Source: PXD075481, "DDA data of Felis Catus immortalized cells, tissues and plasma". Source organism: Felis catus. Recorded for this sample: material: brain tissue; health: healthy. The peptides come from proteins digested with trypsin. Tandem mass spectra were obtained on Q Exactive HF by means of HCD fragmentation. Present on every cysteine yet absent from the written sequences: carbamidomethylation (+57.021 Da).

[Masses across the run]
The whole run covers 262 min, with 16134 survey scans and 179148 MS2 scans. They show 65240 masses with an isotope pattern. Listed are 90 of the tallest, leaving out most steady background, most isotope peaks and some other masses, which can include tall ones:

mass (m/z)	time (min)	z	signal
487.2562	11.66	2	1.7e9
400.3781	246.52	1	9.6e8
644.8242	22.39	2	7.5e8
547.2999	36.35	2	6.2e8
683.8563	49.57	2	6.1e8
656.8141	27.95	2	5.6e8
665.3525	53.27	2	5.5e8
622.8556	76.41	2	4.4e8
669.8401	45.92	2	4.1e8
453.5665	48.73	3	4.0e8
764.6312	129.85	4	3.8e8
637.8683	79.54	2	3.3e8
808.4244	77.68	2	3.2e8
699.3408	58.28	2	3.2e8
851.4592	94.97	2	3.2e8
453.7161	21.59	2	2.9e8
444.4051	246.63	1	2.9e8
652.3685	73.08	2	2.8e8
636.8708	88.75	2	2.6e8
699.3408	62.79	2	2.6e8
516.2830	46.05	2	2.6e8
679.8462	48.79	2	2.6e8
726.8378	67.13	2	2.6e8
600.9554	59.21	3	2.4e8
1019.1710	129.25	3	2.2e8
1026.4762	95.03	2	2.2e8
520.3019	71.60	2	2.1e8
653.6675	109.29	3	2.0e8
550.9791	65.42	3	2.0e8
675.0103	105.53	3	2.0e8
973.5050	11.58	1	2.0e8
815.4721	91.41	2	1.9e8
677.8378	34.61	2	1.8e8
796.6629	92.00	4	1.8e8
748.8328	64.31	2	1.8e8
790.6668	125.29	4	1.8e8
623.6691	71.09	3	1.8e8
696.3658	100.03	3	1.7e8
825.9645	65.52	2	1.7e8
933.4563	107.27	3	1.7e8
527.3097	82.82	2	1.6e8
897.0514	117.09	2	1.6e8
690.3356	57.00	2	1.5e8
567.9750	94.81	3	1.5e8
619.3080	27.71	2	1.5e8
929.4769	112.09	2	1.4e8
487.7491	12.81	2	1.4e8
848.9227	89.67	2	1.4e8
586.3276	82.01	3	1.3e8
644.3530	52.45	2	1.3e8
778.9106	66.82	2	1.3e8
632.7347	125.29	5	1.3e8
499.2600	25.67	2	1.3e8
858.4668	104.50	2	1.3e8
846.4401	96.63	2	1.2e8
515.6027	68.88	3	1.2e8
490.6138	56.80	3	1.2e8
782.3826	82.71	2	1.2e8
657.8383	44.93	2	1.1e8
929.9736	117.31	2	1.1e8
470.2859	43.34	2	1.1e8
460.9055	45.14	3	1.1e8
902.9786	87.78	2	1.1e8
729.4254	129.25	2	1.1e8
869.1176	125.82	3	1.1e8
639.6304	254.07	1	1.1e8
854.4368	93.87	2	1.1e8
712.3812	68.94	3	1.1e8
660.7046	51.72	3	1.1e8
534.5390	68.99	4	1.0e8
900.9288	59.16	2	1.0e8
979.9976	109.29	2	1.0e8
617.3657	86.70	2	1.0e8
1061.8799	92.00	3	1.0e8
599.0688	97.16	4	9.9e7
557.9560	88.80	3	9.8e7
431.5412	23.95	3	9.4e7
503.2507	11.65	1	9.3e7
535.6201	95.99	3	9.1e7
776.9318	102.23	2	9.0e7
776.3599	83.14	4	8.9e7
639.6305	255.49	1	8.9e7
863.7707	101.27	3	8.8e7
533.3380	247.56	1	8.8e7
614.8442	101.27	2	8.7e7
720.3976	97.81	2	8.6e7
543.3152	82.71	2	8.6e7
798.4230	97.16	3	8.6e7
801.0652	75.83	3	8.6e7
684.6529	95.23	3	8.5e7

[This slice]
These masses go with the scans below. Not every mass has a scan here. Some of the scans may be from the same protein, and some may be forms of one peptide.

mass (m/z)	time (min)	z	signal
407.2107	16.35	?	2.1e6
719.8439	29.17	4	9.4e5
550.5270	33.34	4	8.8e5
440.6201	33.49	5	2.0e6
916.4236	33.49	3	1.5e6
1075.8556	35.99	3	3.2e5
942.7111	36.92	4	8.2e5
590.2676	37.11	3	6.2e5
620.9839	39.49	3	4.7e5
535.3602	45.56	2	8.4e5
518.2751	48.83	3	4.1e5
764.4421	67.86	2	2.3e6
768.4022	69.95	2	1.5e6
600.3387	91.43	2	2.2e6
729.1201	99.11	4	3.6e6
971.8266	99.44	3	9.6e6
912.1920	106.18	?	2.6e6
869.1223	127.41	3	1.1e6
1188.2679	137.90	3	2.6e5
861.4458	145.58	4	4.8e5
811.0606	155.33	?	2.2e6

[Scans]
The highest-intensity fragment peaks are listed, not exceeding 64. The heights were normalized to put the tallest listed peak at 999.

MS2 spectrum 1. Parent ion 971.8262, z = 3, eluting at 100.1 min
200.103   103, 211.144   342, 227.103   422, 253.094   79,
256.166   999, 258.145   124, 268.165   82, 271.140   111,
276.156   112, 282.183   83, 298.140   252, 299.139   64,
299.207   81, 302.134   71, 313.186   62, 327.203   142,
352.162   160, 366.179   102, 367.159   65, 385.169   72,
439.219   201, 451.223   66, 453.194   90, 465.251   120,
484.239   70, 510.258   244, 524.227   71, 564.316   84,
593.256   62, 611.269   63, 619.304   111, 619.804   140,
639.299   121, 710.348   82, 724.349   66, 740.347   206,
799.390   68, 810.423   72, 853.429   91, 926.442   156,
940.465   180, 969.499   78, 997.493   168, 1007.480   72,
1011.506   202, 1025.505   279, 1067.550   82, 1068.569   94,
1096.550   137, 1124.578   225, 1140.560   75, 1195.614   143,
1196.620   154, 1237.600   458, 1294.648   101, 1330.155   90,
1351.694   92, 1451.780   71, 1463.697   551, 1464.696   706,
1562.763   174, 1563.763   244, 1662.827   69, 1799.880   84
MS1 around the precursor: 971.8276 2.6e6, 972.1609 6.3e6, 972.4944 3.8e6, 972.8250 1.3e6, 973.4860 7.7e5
Call: AALAGGTTMIIDHVVPEPEASLTEAYEK - 0.99
Identified fragments: {"b3": 256.17, "y13 iso1": 1464.70, "y13": 1463.70, "y11": 1237.60, "PEA internal": 298.14, "y4": 510.26, "y14 iso1": 1563.76, "y6": 740.35, "y9": 1011.51, "y3": 439.22, "y8": 940.47, "y14": 1562.76, "DHV internal": 352.16, "b4": 327.20, "y11++ iso1": 619.80, "y2-H2O": 258.15, "y5": 639.30, "y2": 276.16, "y11++": 619.30, "IDH internal": 366.18, "b14": 1351.69, "y7": 853.43, "a4": 299.21, "TEA internal": 302.13, "PEPEAS internal": 611.27, "ALAG internal": 313.19}

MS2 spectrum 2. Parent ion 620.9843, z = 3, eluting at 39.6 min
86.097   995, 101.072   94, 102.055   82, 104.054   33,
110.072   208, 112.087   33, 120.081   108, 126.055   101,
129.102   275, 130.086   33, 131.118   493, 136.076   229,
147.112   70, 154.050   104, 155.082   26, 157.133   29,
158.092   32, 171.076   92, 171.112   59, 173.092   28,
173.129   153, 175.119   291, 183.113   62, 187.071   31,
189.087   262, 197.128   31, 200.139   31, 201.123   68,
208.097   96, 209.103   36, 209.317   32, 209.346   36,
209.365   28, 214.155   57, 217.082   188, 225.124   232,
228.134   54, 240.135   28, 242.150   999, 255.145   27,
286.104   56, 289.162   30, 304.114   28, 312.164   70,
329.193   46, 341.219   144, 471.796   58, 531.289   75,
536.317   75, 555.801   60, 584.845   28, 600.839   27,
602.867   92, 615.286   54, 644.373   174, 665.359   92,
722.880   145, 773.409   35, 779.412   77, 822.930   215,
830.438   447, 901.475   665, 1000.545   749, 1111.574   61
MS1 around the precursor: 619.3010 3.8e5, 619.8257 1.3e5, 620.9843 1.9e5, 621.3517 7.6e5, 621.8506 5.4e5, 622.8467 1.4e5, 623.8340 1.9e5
Call: SESLDEEEKLELQRR - 0.99
Identified fragments: {"immonium L/I": 86.10, "y1": 175.12, "a2": 189.09, "y13++": 822.93, "b2": 217.08, "y11++": 722.88, "immonium Q": 101.07, "y10++": 665.36, "immonium E": 102.06, "y12++": 779.41, "y8++": 536.32, "y7++": 471.80, "b3-H2O": 286.10, "immonium R-NH3": 112.09, "y1-NH3": 158.09, "b3": 304.11, "y9++": 600.84}
Likely co-fragmented peptide: LQVAGEITTGPR (2+), giving b2 242.15, y3 329.19, b3 341.22, y5 531.29, y6 644.37, y8 830.44, y9 901.48, y10 1000.55

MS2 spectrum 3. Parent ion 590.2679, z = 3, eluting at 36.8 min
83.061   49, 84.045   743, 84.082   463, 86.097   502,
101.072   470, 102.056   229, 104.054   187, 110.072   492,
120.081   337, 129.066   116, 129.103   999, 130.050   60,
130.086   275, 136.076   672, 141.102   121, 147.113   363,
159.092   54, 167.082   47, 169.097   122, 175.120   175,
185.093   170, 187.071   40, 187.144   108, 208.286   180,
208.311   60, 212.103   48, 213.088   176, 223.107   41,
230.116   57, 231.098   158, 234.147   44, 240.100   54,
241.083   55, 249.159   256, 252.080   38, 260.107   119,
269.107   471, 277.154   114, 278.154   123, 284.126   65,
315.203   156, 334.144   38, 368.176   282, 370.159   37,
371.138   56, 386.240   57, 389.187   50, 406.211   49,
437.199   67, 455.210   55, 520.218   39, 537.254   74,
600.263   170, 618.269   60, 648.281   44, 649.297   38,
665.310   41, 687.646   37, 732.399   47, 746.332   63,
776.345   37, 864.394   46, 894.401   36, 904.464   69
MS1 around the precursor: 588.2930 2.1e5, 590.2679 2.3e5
Call: MHVSYQETQQMQMK - 0.99
Identified fragments: {"y1-H2O": 129.10, "immonium E-H2O": 84.05, "immonium Y": 136.08, "immonium H": 110.07, "b2": 269.11, "immonium Q": 101.07, "immonium K-NH3": 84.08, "y1": 147.11, "b3": 368.18, "y1-NH3": 130.09, "immonium E": 102.06, "immonium M": 104.05, "b5-H2O": 600.26, "y2": 278.15, "y4": 537.25, "b4-H2O": 437.20, "b6": 746.33, "b5": 618.27, "b4": 455.21, "y3-NH3": 389.19, "y3": 406.21, "y5-NH3": 648.28, "y5": 665.31, "y6-NH3": 776.35}

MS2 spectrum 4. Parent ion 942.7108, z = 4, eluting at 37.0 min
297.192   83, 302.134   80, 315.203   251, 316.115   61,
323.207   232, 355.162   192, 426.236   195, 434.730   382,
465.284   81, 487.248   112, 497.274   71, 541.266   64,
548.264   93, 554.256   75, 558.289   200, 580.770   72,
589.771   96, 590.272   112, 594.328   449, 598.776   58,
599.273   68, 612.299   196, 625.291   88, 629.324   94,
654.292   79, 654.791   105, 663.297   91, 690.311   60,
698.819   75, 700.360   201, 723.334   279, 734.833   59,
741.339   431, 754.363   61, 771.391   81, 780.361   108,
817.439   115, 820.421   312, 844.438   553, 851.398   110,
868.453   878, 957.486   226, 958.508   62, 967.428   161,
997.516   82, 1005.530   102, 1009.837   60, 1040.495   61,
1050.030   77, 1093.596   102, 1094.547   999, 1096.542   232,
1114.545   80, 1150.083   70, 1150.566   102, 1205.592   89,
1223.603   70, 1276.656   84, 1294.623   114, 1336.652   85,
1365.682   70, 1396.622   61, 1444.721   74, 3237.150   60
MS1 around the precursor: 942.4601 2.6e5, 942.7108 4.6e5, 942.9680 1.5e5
Call: EDAPKAEPEQTEAAAEGKPEPPKAAEPEPAAAAGDAPK picked at isotope +2 - 0.99
Identified fragments: {"y12": 1094.55, "y10": 868.45, "y18++": 844.44, "PPKAAE internal": 594.33, "b7": 741.34, "y10++": 434.73, "b7-H2O": 723.33, "y3": 315.20, "PPK internal": 323.21, "y20++": 957.49, "y8": 700.36, "y6": 558.29, "b6": 612.30, "PKAE internal": 426.24, "PEQ internal": 355.16, "b9": 967.43, "y14": 1294.62, "b11-NH3++": 590.27, "y5": 487.25, "b12-NH3++": 654.79, "b11-H2O++": 589.77, "y7": 629.32, "b12++": 663.30, "y13-H2O": 1205.59, "b26++": 1336.65, "y27-H2O++": 1276.66, "y3-H2O": 297.19, "PPKAA internal": 465.28, "y9": 771.39, "y23++": 1114.55, "TEA internal": 302.13, "b12-H2O++": 654.29, "y22++": 1050.03, "b13++": 698.82, "PKAAE internal": 497.27, "y15": 1365.68, "y13": 1223.60, "y24++": 1150.08, "b11++ iso1": 599.27, "b5": 541.27, "y9-NH3": 754.36, "b13": 1396.62, "b3": 316.12, "b13-NH3++": 690.31, "b11++": 598.78}

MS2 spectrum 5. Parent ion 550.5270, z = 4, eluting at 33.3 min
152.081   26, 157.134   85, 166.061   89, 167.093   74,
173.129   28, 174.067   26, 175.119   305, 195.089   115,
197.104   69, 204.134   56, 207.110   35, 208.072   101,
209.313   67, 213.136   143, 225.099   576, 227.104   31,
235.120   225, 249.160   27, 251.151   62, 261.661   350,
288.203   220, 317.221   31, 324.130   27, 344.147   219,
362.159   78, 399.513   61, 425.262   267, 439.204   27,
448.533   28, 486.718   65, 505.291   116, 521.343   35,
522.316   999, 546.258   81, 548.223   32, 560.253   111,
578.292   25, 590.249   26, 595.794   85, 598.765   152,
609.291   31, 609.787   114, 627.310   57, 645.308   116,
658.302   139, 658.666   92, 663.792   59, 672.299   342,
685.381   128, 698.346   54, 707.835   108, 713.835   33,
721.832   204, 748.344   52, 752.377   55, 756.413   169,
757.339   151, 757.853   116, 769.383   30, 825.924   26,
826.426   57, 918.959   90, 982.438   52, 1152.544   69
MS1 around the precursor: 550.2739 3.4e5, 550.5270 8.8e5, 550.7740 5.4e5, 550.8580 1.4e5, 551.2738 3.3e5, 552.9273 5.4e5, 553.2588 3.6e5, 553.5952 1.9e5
Call: SHHGEHERPEFVAYPHLR picked at isotope +1 - 0.99
Identified fragments: {"y4": 522.32, "b2": 225.10, "y4++": 261.66, "b11++": 672.30, "y1": 175.12, "y3": 425.26, "PH internal": 235.12, "y2": 288.20, "b3-H2O": 344.15, "b12++": 721.83, "y6": 756.41, "b10++": 598.77, "y3++": 213.14, "y5": 685.38, "y4-NH3": 505.29, "HG internal": 195.09, "y16+++": 658.67, "y15++": 918.96, "b3": 362.16, "HG-CO internal": 167.09, "a2": 197.10, "HL internal": 251.15, "b10+++": 399.51, "b11-NH3++": 663.79, "y13++ iso1": 826.43, "b13-H2O++": 748.34, "b5": 548.22, "PE internal": 227.10, "b11+++": 448.53, "HGE internal": 324.13, "b10-NH3++": 590.25, "y13++": 825.92}

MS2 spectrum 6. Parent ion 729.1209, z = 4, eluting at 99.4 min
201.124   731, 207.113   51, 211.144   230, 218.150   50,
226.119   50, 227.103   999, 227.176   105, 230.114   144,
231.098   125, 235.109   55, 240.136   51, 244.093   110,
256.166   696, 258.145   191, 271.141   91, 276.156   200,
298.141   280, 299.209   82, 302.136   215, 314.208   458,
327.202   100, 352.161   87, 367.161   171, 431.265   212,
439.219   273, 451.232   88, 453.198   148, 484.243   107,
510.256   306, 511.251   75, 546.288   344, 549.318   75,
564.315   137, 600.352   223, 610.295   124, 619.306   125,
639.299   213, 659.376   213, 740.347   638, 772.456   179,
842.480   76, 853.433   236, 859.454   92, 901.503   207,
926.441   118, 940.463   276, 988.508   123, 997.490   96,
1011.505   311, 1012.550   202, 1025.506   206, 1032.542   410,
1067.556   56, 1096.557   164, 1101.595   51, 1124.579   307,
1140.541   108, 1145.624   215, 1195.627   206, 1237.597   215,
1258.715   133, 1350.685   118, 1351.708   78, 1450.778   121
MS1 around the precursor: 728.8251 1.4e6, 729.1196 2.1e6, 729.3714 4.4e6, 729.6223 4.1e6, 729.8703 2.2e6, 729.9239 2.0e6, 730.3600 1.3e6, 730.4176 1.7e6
Same neutral mass as scan 1, in a different charge state. Recurring here: that scan's y4, y5, y6, y7, y8, y9, y11 and y11++.
Call: AALAGGTTMIIDHVVPEPEASLTEAYEK - 0.99
Identified fragments: {"b3": 256.17, "y6": 740.35, "y9": 1011.51, "y4": 510.26, "PEA internal": 298.14, "y8": 940.46, "y3": 439.22, "y7": 853.43, "TEA internal": 302.14, "y11": 1237.60, "y5": 639.30, "y2": 276.16, "y2-H2O": 258.15, "PEPE internal": 453.20, "y11++": 619.31, "y11-H2O++": 610.30, "b15": 1450.78, "y10": 1140.54, "b4": 327.20, "DHVV internal": 451.23, "DHV internal": 352.16, "a4": 299.21, "b14": 1351.71}

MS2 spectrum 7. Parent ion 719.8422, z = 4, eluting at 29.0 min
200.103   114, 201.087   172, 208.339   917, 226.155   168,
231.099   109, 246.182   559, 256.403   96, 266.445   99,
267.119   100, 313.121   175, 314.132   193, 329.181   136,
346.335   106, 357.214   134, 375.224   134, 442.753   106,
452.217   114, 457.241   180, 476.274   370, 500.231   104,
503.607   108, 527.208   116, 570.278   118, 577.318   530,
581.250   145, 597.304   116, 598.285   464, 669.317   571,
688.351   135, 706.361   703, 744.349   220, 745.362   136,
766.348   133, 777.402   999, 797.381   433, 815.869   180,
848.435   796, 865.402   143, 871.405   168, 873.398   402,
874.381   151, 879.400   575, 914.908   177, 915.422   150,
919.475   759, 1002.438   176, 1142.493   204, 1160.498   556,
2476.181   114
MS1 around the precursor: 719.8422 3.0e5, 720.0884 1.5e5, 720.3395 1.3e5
Call: KAEGAGTEEEGTPKENEAQAAAETTEVK picked at isotope +1 - 0.95 or KAEGAGTEEEGTPKENEAQ[Deamidated]AAAETTEVK - 0.05
Identified fragments for the leading candidate: {"y7": 777.40, "y8": 848.44, "y9": 919.48, "y6": 706.36, "b17++": 879.40, "PKENEA internal": 669.32, "y2": 246.18, "b12": 1160.50, "y5": 577.32, "b7-NH3": 598.29, "b9": 873.40, "y4": 476.27, "b8": 744.35, "b12-H2O": 1142.49, "b5": 457.24, "b18++": 914.91, "b10": 1002.44, "AE internal": 201.09, "PK internal": 226.16, "b3": 329.18, "y6-H2O": 688.35, "y3": 375.22, "y3-H2O": 357.21, "b7-H2O": 597.30, "AQ internal": 200.10, "TE internal": 231.10}

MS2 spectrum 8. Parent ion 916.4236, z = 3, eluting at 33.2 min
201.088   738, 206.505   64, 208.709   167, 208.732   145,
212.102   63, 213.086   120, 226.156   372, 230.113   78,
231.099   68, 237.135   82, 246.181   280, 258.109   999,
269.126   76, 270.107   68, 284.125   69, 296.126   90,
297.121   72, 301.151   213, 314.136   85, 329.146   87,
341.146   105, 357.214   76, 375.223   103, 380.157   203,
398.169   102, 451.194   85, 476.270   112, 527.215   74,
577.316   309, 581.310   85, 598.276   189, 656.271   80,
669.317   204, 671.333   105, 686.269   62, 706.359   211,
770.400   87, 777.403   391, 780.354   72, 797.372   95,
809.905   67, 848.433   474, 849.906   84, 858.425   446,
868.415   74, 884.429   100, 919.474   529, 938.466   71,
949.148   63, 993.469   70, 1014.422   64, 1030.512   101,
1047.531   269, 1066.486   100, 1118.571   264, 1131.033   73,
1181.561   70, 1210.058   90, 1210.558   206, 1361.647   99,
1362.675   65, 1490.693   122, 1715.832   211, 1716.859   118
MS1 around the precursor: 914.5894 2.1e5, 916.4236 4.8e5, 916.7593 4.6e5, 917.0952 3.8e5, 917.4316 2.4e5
Call: AEGAGTEEEGTPKENEAQAAAETTEVK - 0.99
Identified fragments: {"b3": 258.11, "b2": 201.09, "y9": 919.47, "y8": 848.43, "y16++": 858.43, "y7": 777.40, "PK internal": 226.16, "y5": 577.32, "y2": 246.18, "y10": 1047.53, "y11": 1118.57, "a4": 301.15, "y6": 706.36, "y16": 1715.83, "y23++ iso1": 1210.56, "PKENEA internal": 669.32, "y14": 1490.69, "TE-H2O internal": 213.09, "y4": 476.27, "y3": 375.22, "y10-NH3": 1030.51, "y20++": 1066.49, "y13": 1361.65, "y23++": 1210.06, "b4": 329.15, "y16-NH3++": 849.91, "a3": 230.11, "y3-H2O": 357.21, "y21++": 1131.03, "y19-NH3++": 993.47, "y22++": 1181.56, "TE internal": 231.10, "y15++": 809.91}

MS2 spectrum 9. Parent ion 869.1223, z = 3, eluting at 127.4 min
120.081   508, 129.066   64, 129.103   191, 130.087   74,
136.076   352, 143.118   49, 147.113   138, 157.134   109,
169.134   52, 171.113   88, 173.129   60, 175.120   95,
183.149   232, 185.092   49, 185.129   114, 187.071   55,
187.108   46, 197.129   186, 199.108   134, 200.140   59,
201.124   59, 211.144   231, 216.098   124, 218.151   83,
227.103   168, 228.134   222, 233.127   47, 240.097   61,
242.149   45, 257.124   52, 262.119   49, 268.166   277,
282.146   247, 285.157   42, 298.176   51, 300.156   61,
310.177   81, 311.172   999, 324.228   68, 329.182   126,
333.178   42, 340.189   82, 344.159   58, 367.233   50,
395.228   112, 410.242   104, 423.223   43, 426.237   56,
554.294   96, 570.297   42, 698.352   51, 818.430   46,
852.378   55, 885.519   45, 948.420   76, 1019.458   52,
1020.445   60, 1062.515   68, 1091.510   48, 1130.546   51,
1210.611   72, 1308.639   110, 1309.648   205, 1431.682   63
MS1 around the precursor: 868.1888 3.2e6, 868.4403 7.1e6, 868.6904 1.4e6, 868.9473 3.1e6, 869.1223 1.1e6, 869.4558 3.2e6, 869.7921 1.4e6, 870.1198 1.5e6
Call: [Acetyl]-AAPLIPLSQQIPTGNPLYESYYK - 0.90
Identified fragments: {"immonium Y": 136.08, "b3": 282.15, "y1-H2O": 129.10, "y1": 147.11, "b4": 395.23, "y2": 310.18, "y1-NH3": 130.09, "y8": 1062.52, "y12": 1431.68, "y6": 852.38, "a4": 367.23, "b2": 185.09}

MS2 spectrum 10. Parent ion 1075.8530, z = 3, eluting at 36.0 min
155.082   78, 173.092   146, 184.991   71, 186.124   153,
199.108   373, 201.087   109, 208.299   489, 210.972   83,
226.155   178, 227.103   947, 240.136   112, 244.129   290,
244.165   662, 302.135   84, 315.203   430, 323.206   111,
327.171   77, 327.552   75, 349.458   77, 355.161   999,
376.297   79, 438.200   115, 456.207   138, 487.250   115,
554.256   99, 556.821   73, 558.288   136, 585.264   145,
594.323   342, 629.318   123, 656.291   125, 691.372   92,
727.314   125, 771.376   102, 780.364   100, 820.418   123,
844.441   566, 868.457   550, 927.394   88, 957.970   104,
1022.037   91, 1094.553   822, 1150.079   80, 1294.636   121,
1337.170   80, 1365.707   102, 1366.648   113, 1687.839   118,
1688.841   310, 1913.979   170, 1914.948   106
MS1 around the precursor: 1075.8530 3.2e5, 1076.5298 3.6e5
Call: AEPEQTEAAAEGKPEPPKAAEPEPAAAAGDAPK - 0.90
Identified fragments: {"PEQ internal": 355.16, "EP internal": 227.10, "y12": 1094.55, "y2": 244.17, "y18++": 844.44, "y10": 868.46, "y3": 315.20, "EP-CO internal": 199.11, "PPKAAE internal": 594.32, "y5++": 244.13, "y2-H2O": 226.16, "y20": 1913.98, "GK internal": 186.12, "a2": 173.09, "PEQT internal": 456.21, "y6": 558.29, "b6": 656.29, "y7": 629.32, "y14": 1294.64, "y18": 1687.84, "y5": 487.25, "PAA internal": 240.14, "PPK internal": 323.21, "b2": 201.09, "b19-NH3++": 957.97, "b9": 927.39, "TEA internal": 302.14, "y24++": 1150.08}

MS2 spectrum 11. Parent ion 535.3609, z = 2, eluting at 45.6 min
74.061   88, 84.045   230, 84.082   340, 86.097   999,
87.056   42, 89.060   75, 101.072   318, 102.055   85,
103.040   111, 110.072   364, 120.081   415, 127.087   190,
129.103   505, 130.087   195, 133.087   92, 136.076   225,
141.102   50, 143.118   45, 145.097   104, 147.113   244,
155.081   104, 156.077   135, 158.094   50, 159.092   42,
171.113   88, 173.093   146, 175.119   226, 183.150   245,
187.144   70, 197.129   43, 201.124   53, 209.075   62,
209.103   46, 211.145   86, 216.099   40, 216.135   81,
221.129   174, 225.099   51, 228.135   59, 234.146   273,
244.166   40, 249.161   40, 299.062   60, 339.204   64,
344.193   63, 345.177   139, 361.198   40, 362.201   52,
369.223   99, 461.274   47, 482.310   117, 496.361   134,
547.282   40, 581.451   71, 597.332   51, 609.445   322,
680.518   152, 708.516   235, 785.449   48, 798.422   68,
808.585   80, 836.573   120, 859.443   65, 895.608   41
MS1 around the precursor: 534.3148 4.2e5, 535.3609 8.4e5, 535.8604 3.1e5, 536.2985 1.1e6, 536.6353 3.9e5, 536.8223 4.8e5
Call: RLLLLVQSK - 0.99
Identified fragments: {"immonium L/I": 86.10, "y1-H2O": 129.10, "immonium K-NH3": 84.08, "b5": 609.45, "immonium Q": 101.07, "y2": 234.15, "y1": 147.11, "b6": 708.52, "immonium Q-NH3": 84.05, "y1-NH3": 130.09, "a6": 680.52, "y3-NH3": 345.18, "b4": 496.36, "b7": 836.57, "y2-H2O": 216.14, "a5": 581.45, "y3-H2O": 344.19, "y3": 362.20, "y4": 461.27, "y8-H2O": 895.61}

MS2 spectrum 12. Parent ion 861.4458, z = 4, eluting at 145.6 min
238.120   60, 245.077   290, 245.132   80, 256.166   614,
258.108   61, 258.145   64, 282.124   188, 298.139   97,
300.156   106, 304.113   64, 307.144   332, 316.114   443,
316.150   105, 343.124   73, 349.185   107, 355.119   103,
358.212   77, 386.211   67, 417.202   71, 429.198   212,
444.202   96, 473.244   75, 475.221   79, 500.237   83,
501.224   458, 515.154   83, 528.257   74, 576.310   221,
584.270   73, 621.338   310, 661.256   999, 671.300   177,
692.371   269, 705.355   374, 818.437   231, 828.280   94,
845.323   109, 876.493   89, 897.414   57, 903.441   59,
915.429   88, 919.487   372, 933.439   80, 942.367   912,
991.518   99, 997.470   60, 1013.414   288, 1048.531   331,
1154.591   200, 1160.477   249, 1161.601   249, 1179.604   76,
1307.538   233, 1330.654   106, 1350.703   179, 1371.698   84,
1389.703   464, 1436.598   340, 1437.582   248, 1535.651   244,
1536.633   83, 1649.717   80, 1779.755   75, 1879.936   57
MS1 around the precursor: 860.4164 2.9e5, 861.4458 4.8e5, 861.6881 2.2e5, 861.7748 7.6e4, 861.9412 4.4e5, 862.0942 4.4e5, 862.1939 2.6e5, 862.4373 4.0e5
Call: ALALDEAVSQSAQFHDKIEPMLETLENLSSR - 0.90
Identified fragments: {"b3": 256.17, "y12": 1389.70, "DEA internal": 316.11, "y6": 705.36, "y8": 919.49, "y9": 1048.53, "y10": 1161.60, "y7": 818.44, "y5": 576.31, "ALDE internal": 429.20, "y3": 349.19, "ALD internal": 300.16, "y23++": 1330.65, "y12-H2O": 1371.70, "MLET internal": 475.22, "y20++": 1179.60, "FHDK internal": 528.26, "AVS internal": 258.15}

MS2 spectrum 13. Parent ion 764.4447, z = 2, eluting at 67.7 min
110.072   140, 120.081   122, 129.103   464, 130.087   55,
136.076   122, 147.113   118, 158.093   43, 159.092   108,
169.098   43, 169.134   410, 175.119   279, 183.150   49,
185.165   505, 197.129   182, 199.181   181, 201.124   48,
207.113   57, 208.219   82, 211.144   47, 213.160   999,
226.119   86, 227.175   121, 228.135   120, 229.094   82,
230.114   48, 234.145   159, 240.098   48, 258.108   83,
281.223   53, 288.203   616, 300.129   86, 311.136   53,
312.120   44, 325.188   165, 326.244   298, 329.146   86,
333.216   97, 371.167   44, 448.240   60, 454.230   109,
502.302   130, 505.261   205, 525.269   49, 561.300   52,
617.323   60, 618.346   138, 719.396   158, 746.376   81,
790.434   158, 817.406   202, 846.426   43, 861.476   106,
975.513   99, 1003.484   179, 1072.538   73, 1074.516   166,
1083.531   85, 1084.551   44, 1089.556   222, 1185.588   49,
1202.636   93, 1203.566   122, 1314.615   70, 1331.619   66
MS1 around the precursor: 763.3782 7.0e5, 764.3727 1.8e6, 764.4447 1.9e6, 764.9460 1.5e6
Call: VLLINNAATLGDVSK - 0.99
Identified fragments: {"b2": 213.16, "a2": 185.17, "y1-H2O": 129.10, "b3": 326.24, "y11": 1089.56, "y5": 505.26, "y2": 234.15, "y8": 790.43, "y7": 719.40, "y6": 618.35, "y1": 147.11, "y9": 861.48, "y10": 975.51, "y3": 333.22, "y12": 1202.64, "NNA internal": 300.13, "y11-NH3": 1072.54, "y4": 448.24, "y1-NH3": 130.09, "NNAA internal": 371.17}

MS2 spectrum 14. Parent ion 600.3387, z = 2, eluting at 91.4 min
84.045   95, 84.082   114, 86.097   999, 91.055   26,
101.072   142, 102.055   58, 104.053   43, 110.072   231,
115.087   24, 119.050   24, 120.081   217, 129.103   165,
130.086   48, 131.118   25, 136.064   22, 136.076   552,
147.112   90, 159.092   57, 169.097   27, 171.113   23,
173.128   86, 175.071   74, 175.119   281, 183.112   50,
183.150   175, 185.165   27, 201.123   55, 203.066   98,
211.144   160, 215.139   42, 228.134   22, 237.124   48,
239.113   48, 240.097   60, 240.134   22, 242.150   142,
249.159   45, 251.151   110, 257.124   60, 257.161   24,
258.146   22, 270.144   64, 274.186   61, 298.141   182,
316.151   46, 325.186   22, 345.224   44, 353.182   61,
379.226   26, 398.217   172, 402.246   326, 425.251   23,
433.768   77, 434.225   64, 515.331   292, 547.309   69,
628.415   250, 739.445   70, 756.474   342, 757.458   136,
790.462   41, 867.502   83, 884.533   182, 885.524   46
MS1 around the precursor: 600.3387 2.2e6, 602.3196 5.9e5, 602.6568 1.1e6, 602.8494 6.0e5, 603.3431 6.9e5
Call: DSLQQLLGAVR - 0.99
Identified fragments: {"immonium L/I": 86.10, "y7": 756.47, "y4": 402.25, "y5": 515.33, "y1": 175.12, "y6": 628.42, "y8": 884.53, "b3-H2O": 298.14, "LQ internal": 242.15, "immonium Q": 101.07, "b2": 203.07, "immonium Q-NH3": 84.05, "SL-CO internal": 173.13, "y8-NH3": 867.50, "a2": 175.07, "y7-NH3": 739.45, "y2": 274.19, "QQ internal": 257.12, "SL internal": 201.12, "SL-H2O internal": 183.11, "b3": 316.15, "y3": 345.22, "y2-NH3": 257.16, "LG internal": 171.11, "GAV internal": 228.13}

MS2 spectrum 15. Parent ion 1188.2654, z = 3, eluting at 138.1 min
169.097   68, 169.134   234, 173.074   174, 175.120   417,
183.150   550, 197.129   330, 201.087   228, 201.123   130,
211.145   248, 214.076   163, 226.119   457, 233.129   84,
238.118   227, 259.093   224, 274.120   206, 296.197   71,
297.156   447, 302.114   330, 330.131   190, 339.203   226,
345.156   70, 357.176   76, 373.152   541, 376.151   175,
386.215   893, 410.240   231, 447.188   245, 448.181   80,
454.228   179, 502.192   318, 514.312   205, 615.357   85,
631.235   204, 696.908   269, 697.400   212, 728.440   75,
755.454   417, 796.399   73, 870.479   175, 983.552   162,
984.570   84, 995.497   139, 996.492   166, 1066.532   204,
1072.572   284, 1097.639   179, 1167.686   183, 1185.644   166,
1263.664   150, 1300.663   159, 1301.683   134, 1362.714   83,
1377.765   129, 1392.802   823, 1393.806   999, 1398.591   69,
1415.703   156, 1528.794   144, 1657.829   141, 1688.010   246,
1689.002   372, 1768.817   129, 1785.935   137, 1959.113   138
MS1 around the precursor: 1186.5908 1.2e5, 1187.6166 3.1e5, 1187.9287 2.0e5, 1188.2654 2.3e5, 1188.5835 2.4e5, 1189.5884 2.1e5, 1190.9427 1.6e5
Call: GTPIQDGSSSLGSGEFTGVKELDDISQEIAQLQR - 0.90
Identified fragments: {"y1": 175.12, "y9": 1072.57, "b3-H2O": 238.12, "y10": 1185.64, "y11": 1300.66, "y12": 1415.70, "y13": 1528.79, "y14": 1657.83, "y15": 1785.94, "y5": 615.36, "y6": 728.44}

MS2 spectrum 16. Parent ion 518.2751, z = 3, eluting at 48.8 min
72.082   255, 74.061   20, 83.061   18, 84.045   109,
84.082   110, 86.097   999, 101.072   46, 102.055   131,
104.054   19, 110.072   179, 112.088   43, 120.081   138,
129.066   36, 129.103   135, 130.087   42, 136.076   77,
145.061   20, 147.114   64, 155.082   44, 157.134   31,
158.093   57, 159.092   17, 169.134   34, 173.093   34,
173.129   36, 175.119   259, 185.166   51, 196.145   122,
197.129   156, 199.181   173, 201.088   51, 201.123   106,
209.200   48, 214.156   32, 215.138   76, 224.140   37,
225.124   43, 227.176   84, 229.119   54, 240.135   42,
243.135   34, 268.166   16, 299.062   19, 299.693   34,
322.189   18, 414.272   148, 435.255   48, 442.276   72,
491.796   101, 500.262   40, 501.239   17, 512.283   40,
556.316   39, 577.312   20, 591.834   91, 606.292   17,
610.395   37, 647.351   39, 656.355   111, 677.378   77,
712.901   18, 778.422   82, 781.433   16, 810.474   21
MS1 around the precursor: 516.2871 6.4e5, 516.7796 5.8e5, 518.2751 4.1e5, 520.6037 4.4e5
Call: QLEAELAAERPGLR - 0.90
Identified fragments: {"immonium L/I": 86.10, "y1": 175.12, "immonium E": 102.06, "y12++": 656.36, "immonium E-H2O": 84.05, "y9++": 491.80, "y11++": 591.83, "LE-CO internal": 215.14, "y4": 442.28, "y1-NH3": 158.09, "EA internal": 201.09, "y8++": 435.26, "a1": 101.07, "PG internal": 155.08, "b2-NH3": 225.12, "immonium R-NH3": 112.09, "parent-H2O+++": 512.28, "y12-H2O++": 647.35, "y10++": 556.32, "b2-H2O": 224.14, "EA-CO internal": 173.09, "LE internal": 243.14, "y5++": 299.69, "a2": 214.16, "y13++": 712.90, "PGL internal": 268.17, "y7-NH3": 781.43}

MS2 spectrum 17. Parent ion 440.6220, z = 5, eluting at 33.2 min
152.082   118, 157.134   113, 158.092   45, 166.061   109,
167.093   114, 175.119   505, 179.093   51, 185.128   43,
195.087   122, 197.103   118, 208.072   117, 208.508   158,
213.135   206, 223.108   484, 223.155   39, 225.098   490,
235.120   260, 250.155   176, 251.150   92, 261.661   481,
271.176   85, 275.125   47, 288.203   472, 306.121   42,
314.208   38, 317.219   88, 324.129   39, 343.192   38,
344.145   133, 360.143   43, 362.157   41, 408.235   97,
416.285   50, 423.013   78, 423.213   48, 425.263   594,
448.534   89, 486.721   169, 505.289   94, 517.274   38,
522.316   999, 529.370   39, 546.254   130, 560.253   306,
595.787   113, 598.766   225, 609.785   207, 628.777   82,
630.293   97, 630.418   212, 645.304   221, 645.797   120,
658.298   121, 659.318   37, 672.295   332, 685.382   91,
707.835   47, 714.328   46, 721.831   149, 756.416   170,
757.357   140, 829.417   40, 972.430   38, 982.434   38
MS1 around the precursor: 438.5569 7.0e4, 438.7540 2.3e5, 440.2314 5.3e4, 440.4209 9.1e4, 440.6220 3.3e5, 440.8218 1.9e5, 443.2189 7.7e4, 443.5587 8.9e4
Call: SHHGEHERPEFVAYPHLR picked at isotope +1 - 0.99
Identified fragments: {"y4": 522.32, "y3": 425.26, "y1": 175.12, "b2": 225.10, "y4++": 261.66, "y2": 288.20, "b11++": 672.30, "PH internal": 235.12, "b10++": 598.77, "y3++": 213.14, "y6": 756.42, "b12++": 721.83, "b13++": 757.36, "b3-H2O": 344.15, "HG internal": 195.09, "a2": 197.10, "HG-CO internal": 167.09, "y3-NH3": 408.24, "y4-NH3": 505.29, "HL internal": 251.15, "y5": 685.38, "b11+++": 448.53, "y2-NH3": 271.18, "y17^5": 423.01, "HER internal": 423.21, "HH internal": 275.13, "y1-NH3": 158.09, "HGE-H2O internal": 306.12, "b3": 362.16, "HGE internal": 324.13, "HL-CO internal": 223.16, "y5++": 343.19}

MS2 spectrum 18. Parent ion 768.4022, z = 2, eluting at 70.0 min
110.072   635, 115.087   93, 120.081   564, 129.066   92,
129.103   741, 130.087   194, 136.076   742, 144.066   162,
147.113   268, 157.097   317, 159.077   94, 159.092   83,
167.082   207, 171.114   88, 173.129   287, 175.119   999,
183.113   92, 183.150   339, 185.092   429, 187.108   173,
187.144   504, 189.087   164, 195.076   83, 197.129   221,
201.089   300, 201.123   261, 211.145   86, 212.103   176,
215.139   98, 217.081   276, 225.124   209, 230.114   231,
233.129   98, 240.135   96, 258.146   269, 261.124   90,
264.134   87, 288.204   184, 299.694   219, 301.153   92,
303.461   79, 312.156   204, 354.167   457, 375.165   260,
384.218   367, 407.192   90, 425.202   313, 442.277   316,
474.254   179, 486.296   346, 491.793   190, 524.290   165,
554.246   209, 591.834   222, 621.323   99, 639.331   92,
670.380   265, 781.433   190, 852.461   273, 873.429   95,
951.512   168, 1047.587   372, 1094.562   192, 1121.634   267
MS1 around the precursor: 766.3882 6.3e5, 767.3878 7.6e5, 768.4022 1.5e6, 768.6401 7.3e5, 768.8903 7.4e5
Relative to scan 16, this peptide measures about 17.01 Da lighter. Recurring here: scan 16's y1, y4, y9++ and y11++.
Call: [Gln->pyro-Glu]-QLEAELAAERPGLR - 0.99
Identified fragments: {"y1": 175.12, "b3": 354.17, "y4": 442.28, "b4": 425.20, "y8-NH3": 852.46, "y11++": 591.83, "a2": 197.13, "b2": 225.12, "b5": 554.25, "b10": 1094.56, "y7-NH3": 781.43, "y9++": 491.79, "y2": 288.20, "b4-H2O": 407.19}

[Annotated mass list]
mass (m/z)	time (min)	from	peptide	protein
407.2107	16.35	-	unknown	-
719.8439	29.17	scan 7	KAEGAGTEEEGTPKENEAQAAAETTEVK picked at isotope +1	BASP1
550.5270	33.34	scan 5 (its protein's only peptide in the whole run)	SHHGEHERPEFVAYPHLR picked at isotope +1	Cytochrome c oxidase polypeptide VIa (A0ABI8A0V8) (rests on one peptide)
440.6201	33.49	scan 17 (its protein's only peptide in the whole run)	SHHGEHERPEFVAYPHLR picked at isotope +1	Cytochrome c oxidase polypeptide VIa (A0ABI8A0V8) (rests on one peptide)
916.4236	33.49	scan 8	AEGAGTEEEGTPKENEAQAAAETTEVK	BASP1
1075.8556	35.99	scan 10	AEPEQTEAAAEGKPEPPKAAEPEPAAAAGDAPK	BASP1
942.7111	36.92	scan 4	EDAPKAEPEQTEAAAEGKPEPPKAAEPEPAAAAGDAPK picked at isotope +2	BASP1
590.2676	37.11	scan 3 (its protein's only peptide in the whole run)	MHVSYQETQQMQMK	KTN1 (rests on one peptide)
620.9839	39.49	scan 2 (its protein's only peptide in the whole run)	SESLDEEEKLELQRR	ARPP21 (rests on one peptide)
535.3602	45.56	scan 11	RLLLLVQSK	NOL3
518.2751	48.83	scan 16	QLEAELAAERPGLR	SPR
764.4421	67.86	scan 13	VLLINNAATLGDVSK	SPR
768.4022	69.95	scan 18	[Gln->pyro-Glu]-QLEAELAAERPGLR	SPR
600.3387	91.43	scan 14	DSLQQLLGAVR	SPR
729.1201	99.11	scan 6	AALAGGTTMIIDHVVPEPEASLTEAYEK	DPYSL3
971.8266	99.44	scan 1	AALAGGTTMIIDHVVPEPEASLTEAYEK	DPYSL3
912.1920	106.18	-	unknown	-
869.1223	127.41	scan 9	[Acetyl]-AAPLIPLSQQIPTGNPLYESYYK	EPS15L1
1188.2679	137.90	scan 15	GTPIQDGSSSLGSGEFTGVKELDDISQEIAQLQR	EPS15L1
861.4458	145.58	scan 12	ALALDEAVSQSAQFHDKIEPMLETLENLSSR	MACF1
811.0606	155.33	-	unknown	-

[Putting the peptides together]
- Scans 4, 7, 8 and 10: 4 peptides of Brain abundant membrane attached signal protein 1 (BASP1, A0ABI7YMM6). These scans cover residues 45-72 and 104-141 of its 241 residues.
- Scans 9 and 15: 2 peptides of Epidermal growth factor receptor pathway substrate 15 like 1 (EPS15L1, A0ABI8APC0). These scans cover residues 94-116 and 457-490 of its 1002 residues.
- Scans 13, 14, 16 and 18: 3 peptides of Sepiapterin reductase (SPR, A0ABI7XKL8). These scans cover residues 55-68, 80-90 and 101-115 of its 267 residues.